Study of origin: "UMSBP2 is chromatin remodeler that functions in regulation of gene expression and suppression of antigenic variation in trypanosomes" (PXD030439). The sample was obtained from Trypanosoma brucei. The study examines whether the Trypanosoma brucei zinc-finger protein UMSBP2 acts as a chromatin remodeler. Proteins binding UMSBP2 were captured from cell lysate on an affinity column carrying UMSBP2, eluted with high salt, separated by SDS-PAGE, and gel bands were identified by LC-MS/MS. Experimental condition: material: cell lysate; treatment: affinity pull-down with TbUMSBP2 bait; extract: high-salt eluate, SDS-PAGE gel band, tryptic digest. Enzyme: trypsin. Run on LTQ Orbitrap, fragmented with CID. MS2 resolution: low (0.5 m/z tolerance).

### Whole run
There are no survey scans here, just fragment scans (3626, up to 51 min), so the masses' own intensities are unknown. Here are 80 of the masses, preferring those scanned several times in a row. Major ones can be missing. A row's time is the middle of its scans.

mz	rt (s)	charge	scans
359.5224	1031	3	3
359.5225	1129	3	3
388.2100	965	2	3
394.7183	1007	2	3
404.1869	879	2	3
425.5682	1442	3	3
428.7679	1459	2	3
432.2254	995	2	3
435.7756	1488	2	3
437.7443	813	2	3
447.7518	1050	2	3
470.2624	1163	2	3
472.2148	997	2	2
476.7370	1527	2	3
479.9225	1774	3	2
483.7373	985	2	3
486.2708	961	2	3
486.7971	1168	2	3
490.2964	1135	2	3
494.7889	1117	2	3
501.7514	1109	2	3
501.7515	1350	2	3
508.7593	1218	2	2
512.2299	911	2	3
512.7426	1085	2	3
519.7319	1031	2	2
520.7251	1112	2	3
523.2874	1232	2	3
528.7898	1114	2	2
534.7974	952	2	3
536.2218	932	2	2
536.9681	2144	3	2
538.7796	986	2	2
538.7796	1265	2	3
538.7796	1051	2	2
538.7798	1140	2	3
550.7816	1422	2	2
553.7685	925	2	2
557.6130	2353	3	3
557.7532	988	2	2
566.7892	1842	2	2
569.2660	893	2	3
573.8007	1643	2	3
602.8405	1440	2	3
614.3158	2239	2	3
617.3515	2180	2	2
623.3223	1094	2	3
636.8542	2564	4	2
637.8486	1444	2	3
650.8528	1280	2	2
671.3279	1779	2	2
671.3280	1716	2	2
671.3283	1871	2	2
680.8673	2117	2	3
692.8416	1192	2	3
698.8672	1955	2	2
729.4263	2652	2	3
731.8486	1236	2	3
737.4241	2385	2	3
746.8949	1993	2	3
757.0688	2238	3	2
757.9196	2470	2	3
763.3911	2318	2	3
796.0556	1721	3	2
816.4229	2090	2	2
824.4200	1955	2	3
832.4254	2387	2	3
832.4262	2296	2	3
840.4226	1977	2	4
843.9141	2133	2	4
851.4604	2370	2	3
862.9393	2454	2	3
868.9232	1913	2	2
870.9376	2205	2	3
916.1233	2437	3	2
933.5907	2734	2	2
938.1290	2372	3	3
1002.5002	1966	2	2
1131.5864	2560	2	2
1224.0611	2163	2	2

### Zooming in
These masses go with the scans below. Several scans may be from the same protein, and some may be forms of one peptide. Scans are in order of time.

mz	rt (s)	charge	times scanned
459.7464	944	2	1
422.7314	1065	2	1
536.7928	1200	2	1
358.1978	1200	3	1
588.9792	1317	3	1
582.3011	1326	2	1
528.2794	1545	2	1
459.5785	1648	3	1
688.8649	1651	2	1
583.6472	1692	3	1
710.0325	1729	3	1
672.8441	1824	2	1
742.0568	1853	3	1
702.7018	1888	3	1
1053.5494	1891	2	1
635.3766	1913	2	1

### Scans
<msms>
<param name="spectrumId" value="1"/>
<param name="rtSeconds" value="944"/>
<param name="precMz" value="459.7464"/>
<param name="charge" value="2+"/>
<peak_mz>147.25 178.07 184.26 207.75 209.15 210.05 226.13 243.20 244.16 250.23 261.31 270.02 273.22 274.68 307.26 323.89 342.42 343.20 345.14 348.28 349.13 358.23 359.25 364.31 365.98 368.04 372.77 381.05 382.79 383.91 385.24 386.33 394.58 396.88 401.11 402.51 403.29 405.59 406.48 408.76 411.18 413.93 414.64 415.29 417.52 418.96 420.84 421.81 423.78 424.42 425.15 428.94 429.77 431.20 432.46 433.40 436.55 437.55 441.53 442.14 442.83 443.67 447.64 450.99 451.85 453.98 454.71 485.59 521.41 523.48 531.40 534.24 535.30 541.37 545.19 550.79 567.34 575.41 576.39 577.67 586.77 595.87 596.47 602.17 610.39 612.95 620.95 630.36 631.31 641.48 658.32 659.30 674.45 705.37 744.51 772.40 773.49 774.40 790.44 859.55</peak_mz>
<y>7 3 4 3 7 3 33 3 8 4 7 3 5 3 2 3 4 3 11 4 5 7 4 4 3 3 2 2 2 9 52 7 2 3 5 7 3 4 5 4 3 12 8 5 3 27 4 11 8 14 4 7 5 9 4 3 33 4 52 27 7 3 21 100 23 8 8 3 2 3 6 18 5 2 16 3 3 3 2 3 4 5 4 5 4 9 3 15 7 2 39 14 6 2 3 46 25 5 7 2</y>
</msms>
Rank 1: RLDC[Carbamidomethyl]INK
Confidence: 50%
Protein: Uncharacterized protein (Tb06.30P15.360, Q586H9), if the peptide is right
Peak labels:
244.16  y2-NH3
385.24  b3
386.33  b3 13C
450.99  precursor-H2O++
534.24  y4
535.30  y4 13C
545.19  b4
630.36  a5
658.32  b5
659.30  b5 13C
772.40  b6
773.49  b6 13C

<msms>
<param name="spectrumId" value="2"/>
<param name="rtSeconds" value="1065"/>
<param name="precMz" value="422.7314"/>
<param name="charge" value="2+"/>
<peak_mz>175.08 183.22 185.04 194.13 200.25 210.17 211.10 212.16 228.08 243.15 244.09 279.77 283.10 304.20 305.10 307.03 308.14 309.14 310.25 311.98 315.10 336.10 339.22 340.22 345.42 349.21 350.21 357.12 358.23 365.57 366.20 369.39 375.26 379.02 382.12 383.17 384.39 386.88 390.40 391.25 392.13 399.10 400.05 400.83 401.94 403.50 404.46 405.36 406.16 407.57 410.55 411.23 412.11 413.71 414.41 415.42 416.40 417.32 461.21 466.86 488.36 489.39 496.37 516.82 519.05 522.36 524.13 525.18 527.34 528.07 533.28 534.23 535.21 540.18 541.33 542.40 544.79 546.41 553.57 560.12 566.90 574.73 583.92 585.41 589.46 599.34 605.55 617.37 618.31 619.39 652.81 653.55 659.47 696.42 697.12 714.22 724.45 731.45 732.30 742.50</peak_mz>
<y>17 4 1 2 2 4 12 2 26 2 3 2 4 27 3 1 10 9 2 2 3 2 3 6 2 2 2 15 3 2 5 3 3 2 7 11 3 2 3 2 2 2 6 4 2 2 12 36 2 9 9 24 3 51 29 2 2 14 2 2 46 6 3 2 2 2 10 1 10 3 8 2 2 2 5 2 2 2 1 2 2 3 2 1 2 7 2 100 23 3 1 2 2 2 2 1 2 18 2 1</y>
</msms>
Rank 1: LNEAIER
Confidence: 99%
Protein: Uncharacterized protein (Tb06.30P15.360, Q586H9)
Peak labels:
175.08  y1
210.17  b2-H2O
211.10  b2-NH3
228.08  b2
304.20  y2
339.22  b3-H2O
340.22  b3-NH3
357.12  b3
358.23  b3 13C
411.23  b4-NH3
412.11  b4-NH3 13C
413.71  precursor-H2O++
417.32  y3
488.36  y4
489.39  y4 13C
541.33  b5
542.40  b5 13C
599.34  y5-H2O
617.37  y5
618.31  y5 13C
731.45  y6
732.30  y6 13C

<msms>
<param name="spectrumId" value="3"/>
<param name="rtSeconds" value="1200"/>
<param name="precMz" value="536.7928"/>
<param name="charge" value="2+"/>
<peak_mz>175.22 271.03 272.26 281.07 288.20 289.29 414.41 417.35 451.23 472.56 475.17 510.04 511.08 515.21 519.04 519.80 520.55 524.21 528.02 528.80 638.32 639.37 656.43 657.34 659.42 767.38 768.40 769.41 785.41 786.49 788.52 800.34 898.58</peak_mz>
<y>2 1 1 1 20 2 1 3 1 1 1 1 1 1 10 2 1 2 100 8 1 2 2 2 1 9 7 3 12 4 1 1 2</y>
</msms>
Rank 1: QRELEELR
Confidence: 98%
Protein: Uncharacterized protein (Tb06.30P15.360, Q586H9)
Peak labels:
175.22  y1
288.20  y2
417.35  y3
528.02  precursor-H2O++
639.37  b5-NH3
656.43  b5
767.38  b6-H2O
785.41  b6
786.49  b6 13C
898.58  b7

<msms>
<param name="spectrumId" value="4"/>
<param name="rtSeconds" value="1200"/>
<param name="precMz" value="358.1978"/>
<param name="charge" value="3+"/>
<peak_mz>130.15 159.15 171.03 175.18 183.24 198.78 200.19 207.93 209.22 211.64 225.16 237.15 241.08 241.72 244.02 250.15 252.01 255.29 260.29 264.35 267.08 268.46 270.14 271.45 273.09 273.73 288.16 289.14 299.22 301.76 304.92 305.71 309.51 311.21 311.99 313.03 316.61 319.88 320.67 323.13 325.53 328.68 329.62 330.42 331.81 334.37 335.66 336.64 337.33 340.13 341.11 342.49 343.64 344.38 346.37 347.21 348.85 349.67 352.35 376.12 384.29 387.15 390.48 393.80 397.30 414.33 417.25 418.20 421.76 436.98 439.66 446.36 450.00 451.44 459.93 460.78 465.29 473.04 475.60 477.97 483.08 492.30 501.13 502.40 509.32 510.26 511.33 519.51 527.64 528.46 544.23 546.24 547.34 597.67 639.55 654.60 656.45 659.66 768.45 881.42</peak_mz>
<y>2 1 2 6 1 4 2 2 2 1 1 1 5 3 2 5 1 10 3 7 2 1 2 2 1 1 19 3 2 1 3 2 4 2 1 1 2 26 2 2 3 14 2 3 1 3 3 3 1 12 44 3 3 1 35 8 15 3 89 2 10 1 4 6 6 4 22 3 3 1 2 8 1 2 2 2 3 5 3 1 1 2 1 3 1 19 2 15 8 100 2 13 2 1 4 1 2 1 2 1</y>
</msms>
Same neutral mass as scan 3, at another charge and at about the same time. Shared peaks include that scan's y1, y2 and y3.
Rank 1: QRELEELR
Confidence: 99%
Protein: Uncharacterized protein (Tb06.30P15.360, Q586H9)
Peak labels:
175.18  y1
255.29  b4-H2O++
288.16  y2
319.88  b5-H2O++
328.68  b5++
330.42  y5++
352.35  precursor-H2O+++
384.29  b6-H2O++
414.33  b3
417.25  y3
418.20  y3 13C
510.26  b4-NH3
511.33  b4-NH3 13C
546.24  y4
547.34  y4 13C

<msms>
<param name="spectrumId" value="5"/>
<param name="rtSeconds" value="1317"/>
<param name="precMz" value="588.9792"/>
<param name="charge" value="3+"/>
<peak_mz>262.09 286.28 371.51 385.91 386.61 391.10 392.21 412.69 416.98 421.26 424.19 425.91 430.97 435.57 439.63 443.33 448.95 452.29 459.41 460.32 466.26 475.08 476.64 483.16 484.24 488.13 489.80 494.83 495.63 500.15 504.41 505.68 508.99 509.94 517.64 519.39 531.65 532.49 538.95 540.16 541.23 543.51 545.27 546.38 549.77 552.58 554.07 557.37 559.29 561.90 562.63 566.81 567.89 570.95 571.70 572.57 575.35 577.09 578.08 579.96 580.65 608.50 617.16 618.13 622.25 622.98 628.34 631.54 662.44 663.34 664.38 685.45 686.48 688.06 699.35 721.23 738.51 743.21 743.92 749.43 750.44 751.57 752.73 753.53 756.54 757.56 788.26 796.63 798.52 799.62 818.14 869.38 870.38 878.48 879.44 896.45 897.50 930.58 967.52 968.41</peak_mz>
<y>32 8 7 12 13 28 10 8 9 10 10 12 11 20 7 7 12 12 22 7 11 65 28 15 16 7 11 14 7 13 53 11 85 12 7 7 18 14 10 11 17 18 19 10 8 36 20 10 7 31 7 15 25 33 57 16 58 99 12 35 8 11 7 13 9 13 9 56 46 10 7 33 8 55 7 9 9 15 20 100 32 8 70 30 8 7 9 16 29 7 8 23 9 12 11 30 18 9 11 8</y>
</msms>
Rank 1: KKEEAVLAM[Oxidation]SSALESR
Confidence: 99%
Protein: Uncharacterized protein (Tb06.30P15.360, Q586H9)
Peak labels:
262.09  y2
435.57  b8++
448.95  y8++
484.24  y9++
504.41  y4
508.99  b9++
552.58  b10++
557.37  y5-H2O
575.35  y5
631.54  b12++
662.44  y6
663.34  y6 13C
685.45  b6
686.48  b6 13C
688.06  b13++
749.43  y7
750.44  y7 13C
752.73  b14++
798.52  b7
799.62  b7 13C
896.45  y8
897.50  y8 13C
967.52  y9
968.41  y9 13C

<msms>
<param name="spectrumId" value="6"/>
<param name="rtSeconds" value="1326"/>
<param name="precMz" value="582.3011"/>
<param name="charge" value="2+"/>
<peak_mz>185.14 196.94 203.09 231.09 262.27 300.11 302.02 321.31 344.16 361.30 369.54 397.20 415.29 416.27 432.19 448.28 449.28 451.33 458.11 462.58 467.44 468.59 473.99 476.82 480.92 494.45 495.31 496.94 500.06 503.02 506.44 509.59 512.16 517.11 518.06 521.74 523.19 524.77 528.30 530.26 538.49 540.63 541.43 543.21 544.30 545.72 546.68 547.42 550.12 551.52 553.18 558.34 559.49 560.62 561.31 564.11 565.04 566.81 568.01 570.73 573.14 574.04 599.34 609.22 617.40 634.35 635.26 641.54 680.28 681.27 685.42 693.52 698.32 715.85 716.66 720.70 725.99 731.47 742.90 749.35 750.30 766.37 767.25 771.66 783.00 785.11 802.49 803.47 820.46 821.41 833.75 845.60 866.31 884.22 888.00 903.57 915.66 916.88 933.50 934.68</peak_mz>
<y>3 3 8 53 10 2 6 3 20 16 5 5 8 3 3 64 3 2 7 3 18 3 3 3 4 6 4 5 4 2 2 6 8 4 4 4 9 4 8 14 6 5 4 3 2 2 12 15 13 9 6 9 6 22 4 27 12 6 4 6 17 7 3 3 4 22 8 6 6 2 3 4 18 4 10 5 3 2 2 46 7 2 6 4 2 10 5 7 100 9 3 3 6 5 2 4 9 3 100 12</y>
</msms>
Rank 1: TEIADSVSVSR
Confidence: 99%
Protein: Uncharacterized protein (Tb06.30P15.360, Q586H9)
Peak labels:
203.09  a2
231.09  b2
262.27  y2
344.16  b3
361.30  y3
397.20  b4-H2O
415.29  b4
416.27  b4 13C
448.28  y4
449.28  y4 13C
467.44  y9++
512.16  b5-H2O
530.26  b5
547.42  y5
573.14  precursor-H2O++
599.34  b6-H2O
634.35  y6
635.26  y6 13C
698.32  b7-H2O
749.35  y7
750.30  y7 13C
820.46  y8
821.41  y8 13C
933.50  y9
934.68  y9 13C

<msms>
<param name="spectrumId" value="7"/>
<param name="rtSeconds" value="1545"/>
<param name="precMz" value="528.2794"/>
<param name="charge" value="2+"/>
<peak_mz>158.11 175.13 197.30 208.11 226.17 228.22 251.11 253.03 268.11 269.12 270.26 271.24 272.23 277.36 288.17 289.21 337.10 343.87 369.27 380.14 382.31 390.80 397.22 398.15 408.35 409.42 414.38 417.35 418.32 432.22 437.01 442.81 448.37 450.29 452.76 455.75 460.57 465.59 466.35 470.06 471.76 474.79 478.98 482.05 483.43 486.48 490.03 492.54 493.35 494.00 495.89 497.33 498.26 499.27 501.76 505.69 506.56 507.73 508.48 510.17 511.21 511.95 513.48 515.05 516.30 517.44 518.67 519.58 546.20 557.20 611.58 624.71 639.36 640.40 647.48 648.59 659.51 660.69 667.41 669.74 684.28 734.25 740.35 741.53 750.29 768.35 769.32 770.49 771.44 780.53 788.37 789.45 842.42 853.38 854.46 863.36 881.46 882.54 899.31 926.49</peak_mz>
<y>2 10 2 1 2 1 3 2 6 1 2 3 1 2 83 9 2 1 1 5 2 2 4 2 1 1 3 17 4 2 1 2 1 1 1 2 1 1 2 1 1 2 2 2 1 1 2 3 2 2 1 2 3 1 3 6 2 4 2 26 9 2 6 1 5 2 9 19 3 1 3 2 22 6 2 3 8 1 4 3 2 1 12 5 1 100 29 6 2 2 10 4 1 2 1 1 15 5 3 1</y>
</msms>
Compared with scan 3, this peptide measures about 17.03 Da lighter. Shared peaks include that scan's y1, y2 and y3. Shifted by that mass: that scan's b5 to 639.36, b6 to 768.35, b7 to 881.46.
Rank 1: [Gln->pyro-Glu]-QRELEELR
Confidence: 99%
Protein: Uncharacterized protein (Tb06.30P15.360, Q586H9)
Peak labels:
175.13  y1
251.11  b2-NH3
268.11  b2
270.26  y2-H2O
271.24  y2-NH3
288.17  y2
380.14  b3-NH3
397.22  b3
398.15  b3 13C
417.35  y3
418.32  y3 13C
510.17  b4
511.21  b4 13C
519.58  precursor-H2O++
639.36  b5
640.40  b5 13C
659.51  y5
660.69  y5 13C
740.35  a6
768.35  b6
769.32  b6 13C
788.37  y6
789.45  y6 13C
881.46  b7
882.54  b7 13C

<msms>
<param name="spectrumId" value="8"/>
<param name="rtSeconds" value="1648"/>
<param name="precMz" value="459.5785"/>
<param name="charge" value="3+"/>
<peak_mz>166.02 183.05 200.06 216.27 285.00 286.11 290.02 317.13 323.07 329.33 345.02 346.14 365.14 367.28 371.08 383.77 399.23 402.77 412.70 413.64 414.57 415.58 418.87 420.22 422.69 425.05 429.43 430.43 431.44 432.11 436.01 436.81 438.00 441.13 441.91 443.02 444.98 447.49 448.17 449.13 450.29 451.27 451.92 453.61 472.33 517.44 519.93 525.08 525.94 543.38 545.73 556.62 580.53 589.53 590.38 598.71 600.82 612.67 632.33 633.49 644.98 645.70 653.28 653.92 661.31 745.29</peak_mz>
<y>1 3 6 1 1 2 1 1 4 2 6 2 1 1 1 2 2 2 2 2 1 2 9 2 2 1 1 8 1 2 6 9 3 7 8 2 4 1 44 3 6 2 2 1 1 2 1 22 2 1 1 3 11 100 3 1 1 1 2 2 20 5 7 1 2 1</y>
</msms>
Rank 1: AQEFRIDQLEK
Confidence: 99%
Protein: Uncharacterized protein (Tb06.30P15.360, Q586H9)
Peak labels:
183.05  b2-NH3
200.06  b2
448.17  a4
517.44  y4
525.08  y8++
580.53  y9-H2O++
589.53  y9++
653.28  y10++

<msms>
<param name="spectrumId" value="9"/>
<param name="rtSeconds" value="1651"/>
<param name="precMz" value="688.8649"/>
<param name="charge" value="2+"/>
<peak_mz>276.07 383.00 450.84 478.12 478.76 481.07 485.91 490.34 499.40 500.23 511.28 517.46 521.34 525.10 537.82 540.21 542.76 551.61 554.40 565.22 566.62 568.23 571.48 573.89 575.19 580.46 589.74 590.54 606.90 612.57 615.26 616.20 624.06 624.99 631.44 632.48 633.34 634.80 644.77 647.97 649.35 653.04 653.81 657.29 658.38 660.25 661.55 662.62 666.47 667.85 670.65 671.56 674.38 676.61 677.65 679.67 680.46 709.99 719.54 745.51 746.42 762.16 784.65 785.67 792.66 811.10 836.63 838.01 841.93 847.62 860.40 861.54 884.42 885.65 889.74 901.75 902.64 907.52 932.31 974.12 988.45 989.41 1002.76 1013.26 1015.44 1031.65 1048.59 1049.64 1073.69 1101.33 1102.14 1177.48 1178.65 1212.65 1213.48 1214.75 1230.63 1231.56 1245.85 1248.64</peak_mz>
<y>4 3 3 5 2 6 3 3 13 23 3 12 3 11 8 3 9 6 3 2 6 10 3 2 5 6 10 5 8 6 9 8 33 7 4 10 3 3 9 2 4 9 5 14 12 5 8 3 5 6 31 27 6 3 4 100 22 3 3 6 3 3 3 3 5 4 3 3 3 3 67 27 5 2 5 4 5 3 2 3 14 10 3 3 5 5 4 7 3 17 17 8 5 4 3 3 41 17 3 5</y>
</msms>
Same neutral mass as scan 8, in a different charge state and at about the same time. The peaks in common include that scan's y4, y8++ and y9++.
Rank 1: AQEFRIDQLEK
Confidence: 99%
Protein: Uncharacterized protein (Tb06.30P15.360, Q586H9)
Peak labels:
276.07  y2
499.40  y4-H2O
500.23  y4-NH3
517.46  y4
525.10  y8++
589.74  y9++
615.26  b5-NH3 or y5-NH3
632.48  y5 or b5
679.67  precursor-H2O++
860.40  b7
861.54  b7 13C
988.45  b8
989.41  b8 13C
1048.59  y8
1177.48  y9
1178.65  y9 13C
1212.65  b10-H2O
1230.63  b10
1231.56  b10 13C

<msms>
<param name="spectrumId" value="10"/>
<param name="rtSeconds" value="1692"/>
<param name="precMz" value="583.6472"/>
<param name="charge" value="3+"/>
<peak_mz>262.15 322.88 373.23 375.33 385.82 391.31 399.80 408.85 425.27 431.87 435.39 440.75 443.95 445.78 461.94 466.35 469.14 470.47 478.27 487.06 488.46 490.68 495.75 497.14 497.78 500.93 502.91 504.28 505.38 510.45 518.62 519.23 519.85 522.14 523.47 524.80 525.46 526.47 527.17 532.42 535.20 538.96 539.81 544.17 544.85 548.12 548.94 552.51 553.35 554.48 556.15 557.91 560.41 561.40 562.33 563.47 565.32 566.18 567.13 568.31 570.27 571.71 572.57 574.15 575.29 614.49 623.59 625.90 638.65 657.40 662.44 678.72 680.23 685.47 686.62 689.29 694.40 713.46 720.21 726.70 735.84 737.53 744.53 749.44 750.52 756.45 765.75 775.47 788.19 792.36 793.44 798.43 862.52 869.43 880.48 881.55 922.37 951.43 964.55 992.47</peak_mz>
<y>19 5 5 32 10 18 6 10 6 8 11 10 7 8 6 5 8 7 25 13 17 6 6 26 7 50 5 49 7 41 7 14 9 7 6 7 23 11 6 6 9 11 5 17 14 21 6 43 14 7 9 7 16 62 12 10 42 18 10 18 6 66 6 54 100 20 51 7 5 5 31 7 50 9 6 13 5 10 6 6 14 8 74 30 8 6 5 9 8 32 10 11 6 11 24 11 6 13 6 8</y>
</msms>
Compared with scan 5, this peptide measures about 16.00 Da lighter. The peaks in common include scan 5's b6, b7, b8++, y2, y4, y5, y6 and y7. Shifted by that mass, divided by the ion's charge: that scan's b9++ to 500.93, b12++ to 623.59, b13++ to 680.23, b14++ to 744.53, y8 to 880.48.
Rank 1: KKEEAVLAMSSALESR
Confidence: 99%
Protein: Uncharacterized protein (Tb06.30P15.360, Q586H9)
Peak labels:
262.15  y2
373.23  y3-H2O
375.33  y7++
391.31  y3
399.80  b7++
435.39  b8++
440.75  y8++
500.93  b9++
504.28  y4
505.38  y4 13C
568.31  b5-H2O
575.29  y5
614.49  b12-H2O++
623.59  b12++
662.44  y6
680.23  b13++
685.47  b6
744.53  b14++
749.44  y7
750.52  y7 13C
798.43  b7
880.48  y8
881.55  y8 13C
951.43  y9

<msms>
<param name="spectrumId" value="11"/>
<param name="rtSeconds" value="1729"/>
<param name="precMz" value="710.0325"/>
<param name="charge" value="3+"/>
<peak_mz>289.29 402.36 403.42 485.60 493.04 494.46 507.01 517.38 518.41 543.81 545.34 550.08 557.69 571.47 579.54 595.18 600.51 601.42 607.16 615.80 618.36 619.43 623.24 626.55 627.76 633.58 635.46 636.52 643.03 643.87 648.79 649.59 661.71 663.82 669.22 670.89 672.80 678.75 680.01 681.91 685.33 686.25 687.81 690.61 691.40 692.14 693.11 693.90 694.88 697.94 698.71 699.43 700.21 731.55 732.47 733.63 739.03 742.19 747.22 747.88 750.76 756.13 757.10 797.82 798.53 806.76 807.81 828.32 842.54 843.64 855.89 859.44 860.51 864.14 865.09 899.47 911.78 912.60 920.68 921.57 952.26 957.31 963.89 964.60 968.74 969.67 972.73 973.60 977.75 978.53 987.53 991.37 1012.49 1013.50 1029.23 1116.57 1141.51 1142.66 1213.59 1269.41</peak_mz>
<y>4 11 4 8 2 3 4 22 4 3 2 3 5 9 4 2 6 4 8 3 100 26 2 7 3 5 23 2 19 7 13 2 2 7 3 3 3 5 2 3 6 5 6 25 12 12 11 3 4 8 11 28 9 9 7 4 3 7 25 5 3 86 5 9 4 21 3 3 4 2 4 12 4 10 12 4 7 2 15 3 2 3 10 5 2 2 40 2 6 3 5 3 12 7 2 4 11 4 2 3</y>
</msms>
Rank 1: AISQNNRDIEQQITDLNR
Confidence: 99%
Protein: Uncharacterized protein (Tb06.30P15.360, Q586H9)
Peak labels:
289.29  y2
402.36  y3
403.42  y3 13C
517.38  y4
518.41  y4 13C
571.47  b10++
618.36  y5
619.43  y5 13C
635.46  b11++
648.79  y16+++
690.61  b12-H2O++
699.43  b12++
731.55  y6
756.13  b13++
806.76  b14++
859.44  y7
860.51  y7 13C
864.14  b15++
865.09  y14++
899.47  b8
920.68  b16++
972.73  y16++
987.53  y8
1012.49  b9
1013.50  b9 13C
1116.57  y9
1141.51  b10
1142.66  b10 13C

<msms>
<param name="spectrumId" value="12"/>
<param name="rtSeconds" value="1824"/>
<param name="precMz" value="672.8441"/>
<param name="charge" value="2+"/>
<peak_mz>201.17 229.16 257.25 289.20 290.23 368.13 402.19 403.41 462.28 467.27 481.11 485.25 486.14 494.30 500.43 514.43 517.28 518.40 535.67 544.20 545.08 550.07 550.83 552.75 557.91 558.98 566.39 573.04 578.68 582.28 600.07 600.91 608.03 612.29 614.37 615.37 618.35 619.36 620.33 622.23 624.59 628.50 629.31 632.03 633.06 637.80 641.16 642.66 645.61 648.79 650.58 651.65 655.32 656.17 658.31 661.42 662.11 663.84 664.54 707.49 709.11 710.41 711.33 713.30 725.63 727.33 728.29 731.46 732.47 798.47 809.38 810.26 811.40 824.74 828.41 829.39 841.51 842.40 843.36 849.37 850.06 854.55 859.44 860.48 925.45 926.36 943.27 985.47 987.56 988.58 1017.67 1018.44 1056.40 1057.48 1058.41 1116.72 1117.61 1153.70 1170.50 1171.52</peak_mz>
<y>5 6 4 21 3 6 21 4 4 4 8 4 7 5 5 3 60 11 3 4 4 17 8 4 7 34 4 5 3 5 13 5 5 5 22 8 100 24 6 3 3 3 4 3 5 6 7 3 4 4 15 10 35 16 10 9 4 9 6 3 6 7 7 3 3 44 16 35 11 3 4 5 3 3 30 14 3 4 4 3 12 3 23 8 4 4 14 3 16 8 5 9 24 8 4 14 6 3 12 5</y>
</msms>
Against scan 11, the neutral mass is about 783.40 Da lighter. Shared peaks include that scan's y2, y3, y4, y5, y6, y7, y8 and y9. Moved by the same mass: that scan's b9 to 229.16 (b2 here).
Rank 1: DIEQQITDLNR
Confidence: 99%
Protein: Uncharacterized protein (Tb06.30P15.360, Q586H9)
Peak labels:
201.17  a2
229.16  b2
289.20  y2
402.19  y3
486.14  b4
517.28  y4
518.40  y4 13C
558.98  y9++
614.37  b5
618.35  y5
619.36  y5 13C
663.84  precursor-H2O++
710.41  b6-NH3
727.33  b6
728.29  b6 13C
731.46  y6
732.47  y6 13C
828.41  b7
829.39  b7 13C
841.51  y7-H2O
842.40  y7-NH3
859.44  y7
860.48  y7 13C
925.45  b8-H2O
926.36  b8-NH3
987.56  y8
988.58  y8 13C
1056.40  b9
1057.48  b9 13C
1116.72  y9
1117.61  y9 13C
1170.50  b10
1171.52  b10 13C

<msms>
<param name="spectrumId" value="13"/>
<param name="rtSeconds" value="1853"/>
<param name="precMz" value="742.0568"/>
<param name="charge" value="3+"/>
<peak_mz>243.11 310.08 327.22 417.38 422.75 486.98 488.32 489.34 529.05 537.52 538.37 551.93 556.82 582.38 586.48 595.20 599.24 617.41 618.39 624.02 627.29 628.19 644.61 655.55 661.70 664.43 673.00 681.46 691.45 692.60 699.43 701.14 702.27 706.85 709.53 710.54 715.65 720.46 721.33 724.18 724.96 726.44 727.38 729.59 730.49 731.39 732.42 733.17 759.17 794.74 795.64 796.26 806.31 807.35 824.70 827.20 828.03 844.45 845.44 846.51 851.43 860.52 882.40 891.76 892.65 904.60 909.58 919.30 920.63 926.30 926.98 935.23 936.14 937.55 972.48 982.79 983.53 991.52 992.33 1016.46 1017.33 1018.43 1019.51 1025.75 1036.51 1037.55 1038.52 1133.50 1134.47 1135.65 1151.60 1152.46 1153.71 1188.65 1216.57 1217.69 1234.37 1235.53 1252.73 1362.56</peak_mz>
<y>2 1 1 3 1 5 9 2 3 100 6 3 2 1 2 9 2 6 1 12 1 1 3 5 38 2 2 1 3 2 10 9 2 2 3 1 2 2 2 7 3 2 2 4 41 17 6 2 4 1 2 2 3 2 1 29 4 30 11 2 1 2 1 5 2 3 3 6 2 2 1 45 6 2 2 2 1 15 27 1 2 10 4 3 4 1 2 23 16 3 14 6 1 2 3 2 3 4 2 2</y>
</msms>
Relative to scan 2, this peptide measures about 1379.70 Da heavier. Shared peaks include scan 2's y3, y4, y5 and y6.
Rank 1: EIISEHDIVDTKLNEAIER
Confidence: 99%
Protein: Uncharacterized protein (Tb06.30P15.360, Q586H9)
Peak labels:
243.11  b2
417.38  y3
486.98  y8++
488.32  y4
489.34  y4 13C
537.52  y9++
595.20  y10++
617.41  y5
618.39  y5 13C
624.02  y16+++
644.61  y11++
661.70  y17+++
699.43  y18+++
701.14  y12++
731.39  y6
732.42  y6 13C
806.31  b7-H2O
807.35  b7-H2O 13C
827.20  y14++
844.45  y7
845.44  y7 13C
904.60  b16++
935.23  y16++
937.55  b8
991.52  y17++
1025.75  b18++
1036.51  b9
1037.55  b9 13C
1133.50  b10-H2O
1134.47  b10-H2O 13C
1151.60  b10
1152.46  b10 13C
1188.65  y10
1252.73  b11

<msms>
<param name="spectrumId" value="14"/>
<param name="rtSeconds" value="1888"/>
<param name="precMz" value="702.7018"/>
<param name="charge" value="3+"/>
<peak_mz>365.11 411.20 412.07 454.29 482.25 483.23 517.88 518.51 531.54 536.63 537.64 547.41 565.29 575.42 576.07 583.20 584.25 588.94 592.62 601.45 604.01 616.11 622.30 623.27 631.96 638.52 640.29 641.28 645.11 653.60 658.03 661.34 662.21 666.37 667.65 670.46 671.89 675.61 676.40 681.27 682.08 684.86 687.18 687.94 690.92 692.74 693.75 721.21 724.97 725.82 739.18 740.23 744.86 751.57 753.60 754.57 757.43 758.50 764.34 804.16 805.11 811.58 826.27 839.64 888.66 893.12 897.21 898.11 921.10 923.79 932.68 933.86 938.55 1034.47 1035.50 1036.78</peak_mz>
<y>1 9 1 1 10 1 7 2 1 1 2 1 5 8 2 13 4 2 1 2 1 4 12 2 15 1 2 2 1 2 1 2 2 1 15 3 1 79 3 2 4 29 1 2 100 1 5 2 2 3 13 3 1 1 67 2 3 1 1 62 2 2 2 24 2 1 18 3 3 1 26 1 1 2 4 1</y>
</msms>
Rank 1: ELADATGVSLDPNAVQHLAGK
Confidence: 99%
Protein: Uncharacterized protein (Tb06.30P15.360, Q586H9)
Peak labels:
411.20  b4-H2O
412.07  b4-H2O 13C
482.25  b5-H2O
483.23  b5-H2O 13C
517.88  y10++
575.42  y11++
583.20  b6-H2O
584.25  b6-H2O 13C
622.30  y19+++
631.96  y12++
640.29  b7-H2O
675.61  y13++
724.97  y14++
753.60  y15++
757.43  b8
758.50  b8 13C
804.16  y16++
839.64  y17++
897.21  y18++
932.68  y19++
1034.47  y10

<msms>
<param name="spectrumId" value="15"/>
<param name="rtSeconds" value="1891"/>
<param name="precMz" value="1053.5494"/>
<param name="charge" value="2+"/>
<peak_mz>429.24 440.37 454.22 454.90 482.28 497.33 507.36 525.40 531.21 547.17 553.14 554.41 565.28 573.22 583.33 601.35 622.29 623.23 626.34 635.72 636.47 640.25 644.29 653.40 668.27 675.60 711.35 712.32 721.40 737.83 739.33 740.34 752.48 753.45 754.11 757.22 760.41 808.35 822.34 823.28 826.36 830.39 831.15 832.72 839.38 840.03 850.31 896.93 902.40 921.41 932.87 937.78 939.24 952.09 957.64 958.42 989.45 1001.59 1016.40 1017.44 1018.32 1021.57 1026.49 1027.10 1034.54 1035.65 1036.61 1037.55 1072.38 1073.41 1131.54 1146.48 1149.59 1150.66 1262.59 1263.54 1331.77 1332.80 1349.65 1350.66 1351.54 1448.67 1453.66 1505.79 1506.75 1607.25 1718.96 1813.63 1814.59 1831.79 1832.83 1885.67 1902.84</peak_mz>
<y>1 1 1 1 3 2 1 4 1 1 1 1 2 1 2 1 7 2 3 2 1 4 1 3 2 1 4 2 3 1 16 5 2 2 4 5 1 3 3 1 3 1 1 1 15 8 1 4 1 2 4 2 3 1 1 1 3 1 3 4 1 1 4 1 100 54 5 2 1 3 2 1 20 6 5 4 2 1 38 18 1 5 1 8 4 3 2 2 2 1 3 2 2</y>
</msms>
Same neutral mass as scan 14, in a different charge state and at about the same time. The peaks in common include that scan's b8, y10, y15++, y17++ and y18++.
Rank 1: ELADATGVSLDPNAVQHLAGK
Confidence: 99%
Protein: Uncharacterized protein (Tb06.30P15.360, Q586H9)
Peak labels:
482.28  b5-H2O
525.40  y5
583.33  b6-H2O
640.25  b7-H2O
653.40  y6
739.33  b8-H2O
753.45  y15++
757.22  b8
826.36  b9-H2O
839.38  y17++
896.93  y18++
1017.44  y10-NH3
1018.32  y10-NH3 13C
1034.54  y10
1035.65  y10 13C
1131.54  y11-H2O
1149.59  y11
1150.66  y11 13C
1262.59  y12
1263.54  y12 13C
1349.65  y13
1350.66  y13 13C
1448.67  y14
1505.79  y15
1506.75  y15 13C
1902.84  b19

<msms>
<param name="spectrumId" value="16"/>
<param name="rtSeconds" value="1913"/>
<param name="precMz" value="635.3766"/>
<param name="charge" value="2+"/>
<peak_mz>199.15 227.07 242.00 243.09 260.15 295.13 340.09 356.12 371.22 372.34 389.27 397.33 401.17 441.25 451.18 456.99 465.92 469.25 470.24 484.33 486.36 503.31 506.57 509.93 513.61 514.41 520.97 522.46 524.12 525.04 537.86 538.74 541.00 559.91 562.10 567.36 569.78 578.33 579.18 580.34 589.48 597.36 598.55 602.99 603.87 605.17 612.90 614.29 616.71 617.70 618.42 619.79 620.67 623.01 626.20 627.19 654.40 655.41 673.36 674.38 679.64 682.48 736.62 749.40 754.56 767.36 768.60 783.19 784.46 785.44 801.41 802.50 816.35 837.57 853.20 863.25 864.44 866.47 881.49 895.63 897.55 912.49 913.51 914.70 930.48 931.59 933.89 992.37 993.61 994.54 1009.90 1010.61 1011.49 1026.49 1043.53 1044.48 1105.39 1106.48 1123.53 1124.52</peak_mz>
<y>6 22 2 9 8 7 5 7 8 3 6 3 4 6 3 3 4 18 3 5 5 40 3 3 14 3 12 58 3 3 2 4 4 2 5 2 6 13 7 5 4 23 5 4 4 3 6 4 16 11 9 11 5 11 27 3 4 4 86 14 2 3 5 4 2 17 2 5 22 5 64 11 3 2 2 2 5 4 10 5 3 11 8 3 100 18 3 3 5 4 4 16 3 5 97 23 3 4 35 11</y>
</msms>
Rank 1: LLIEQGINEIK
Confidence: 99%
Protein: Uncharacterized protein (Tb06.30P15.360, Q586H9)
Peak labels:
199.15  a2
227.07  b2
243.09  y2-NH3
260.15  y2
371.22  y3-H2O
372.34  y3-H2O 13C
389.27  y3
441.25  a4
451.18  b4-H2O
469.25  b4
470.24  b4 13C
503.31  y4
522.46  y9++
597.36  b5
598.55  b5 13C
626.20  precursor-H2O++
654.40  b6
673.36  y6
674.38  y6 13C
749.40  b7-H2O
767.36  b7
784.46  y7-NH3
785.44  y7-NH3 13C
801.41  y7
802.50  y7 13C
864.44  b8-NH3
881.49  b8
912.49  y8-H2O
913.51  y8-H2O 13C
930.48  y8
931.59  y8 13C
1010.61  b9
1011.49  b9 13C
1026.49  y9-NH3
1043.53  y9
1044.48  y9 13C
1106.48  b10-NH3
1123.53  b10
1124.52  b10 13C

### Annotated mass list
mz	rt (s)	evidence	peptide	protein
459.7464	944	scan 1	RLDC[Carbamidomethyl]INK (uncertain)	Tb06.30P15.360, if the peptide is right
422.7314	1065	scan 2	LNEAIER	Tb06.30P15.360
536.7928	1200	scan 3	QRELEELR	Tb06.30P15.360
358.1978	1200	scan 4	QRELEELR	Tb06.30P15.360
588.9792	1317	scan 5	KKEEAVLAM[Oxidation]SSALESR	Tb06.30P15.360
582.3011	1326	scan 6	TEIADSVSVSR	Tb06.30P15.360
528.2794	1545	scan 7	[Gln->pyro-Glu]-QRELEELR	Tb06.30P15.360
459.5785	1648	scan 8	AQEFRIDQLEK	Tb06.30P15.360
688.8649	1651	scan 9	AQEFRIDQLEK	Tb06.30P15.360
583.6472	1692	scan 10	KKEEAVLAMSSALESR	Tb06.30P15.360
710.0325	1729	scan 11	AISQNNRDIEQQITDLNR	Tb06.30P15.360
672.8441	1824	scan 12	DIEQQITDLNR	Tb06.30P15.360
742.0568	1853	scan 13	EIISEHDIVDTKLNEAIER	Tb06.30P15.360
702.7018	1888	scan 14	ELADATGVSLDPNAVQHLAGK	Tb06.30P15.360
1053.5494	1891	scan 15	ELADATGVSLDPNAVQHLAGK	Tb06.30P15.360
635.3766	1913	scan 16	LLIEQGINEIK	Tb06.30P15.360

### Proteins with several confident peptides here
- Scans 2, 3, 4, 5, 6, 7, 8, 9, 10, 11, 12, 13, 14, 15 and 16: 10 peptides of Uncharacterized protein (Tb06.30P15.360, Q586H9). These scans cover residues 20-27, 88-105, 123-143, 184-199, 229-247, 254-275 and 284-294 of its 454 residues. Scan 1 may belong here too.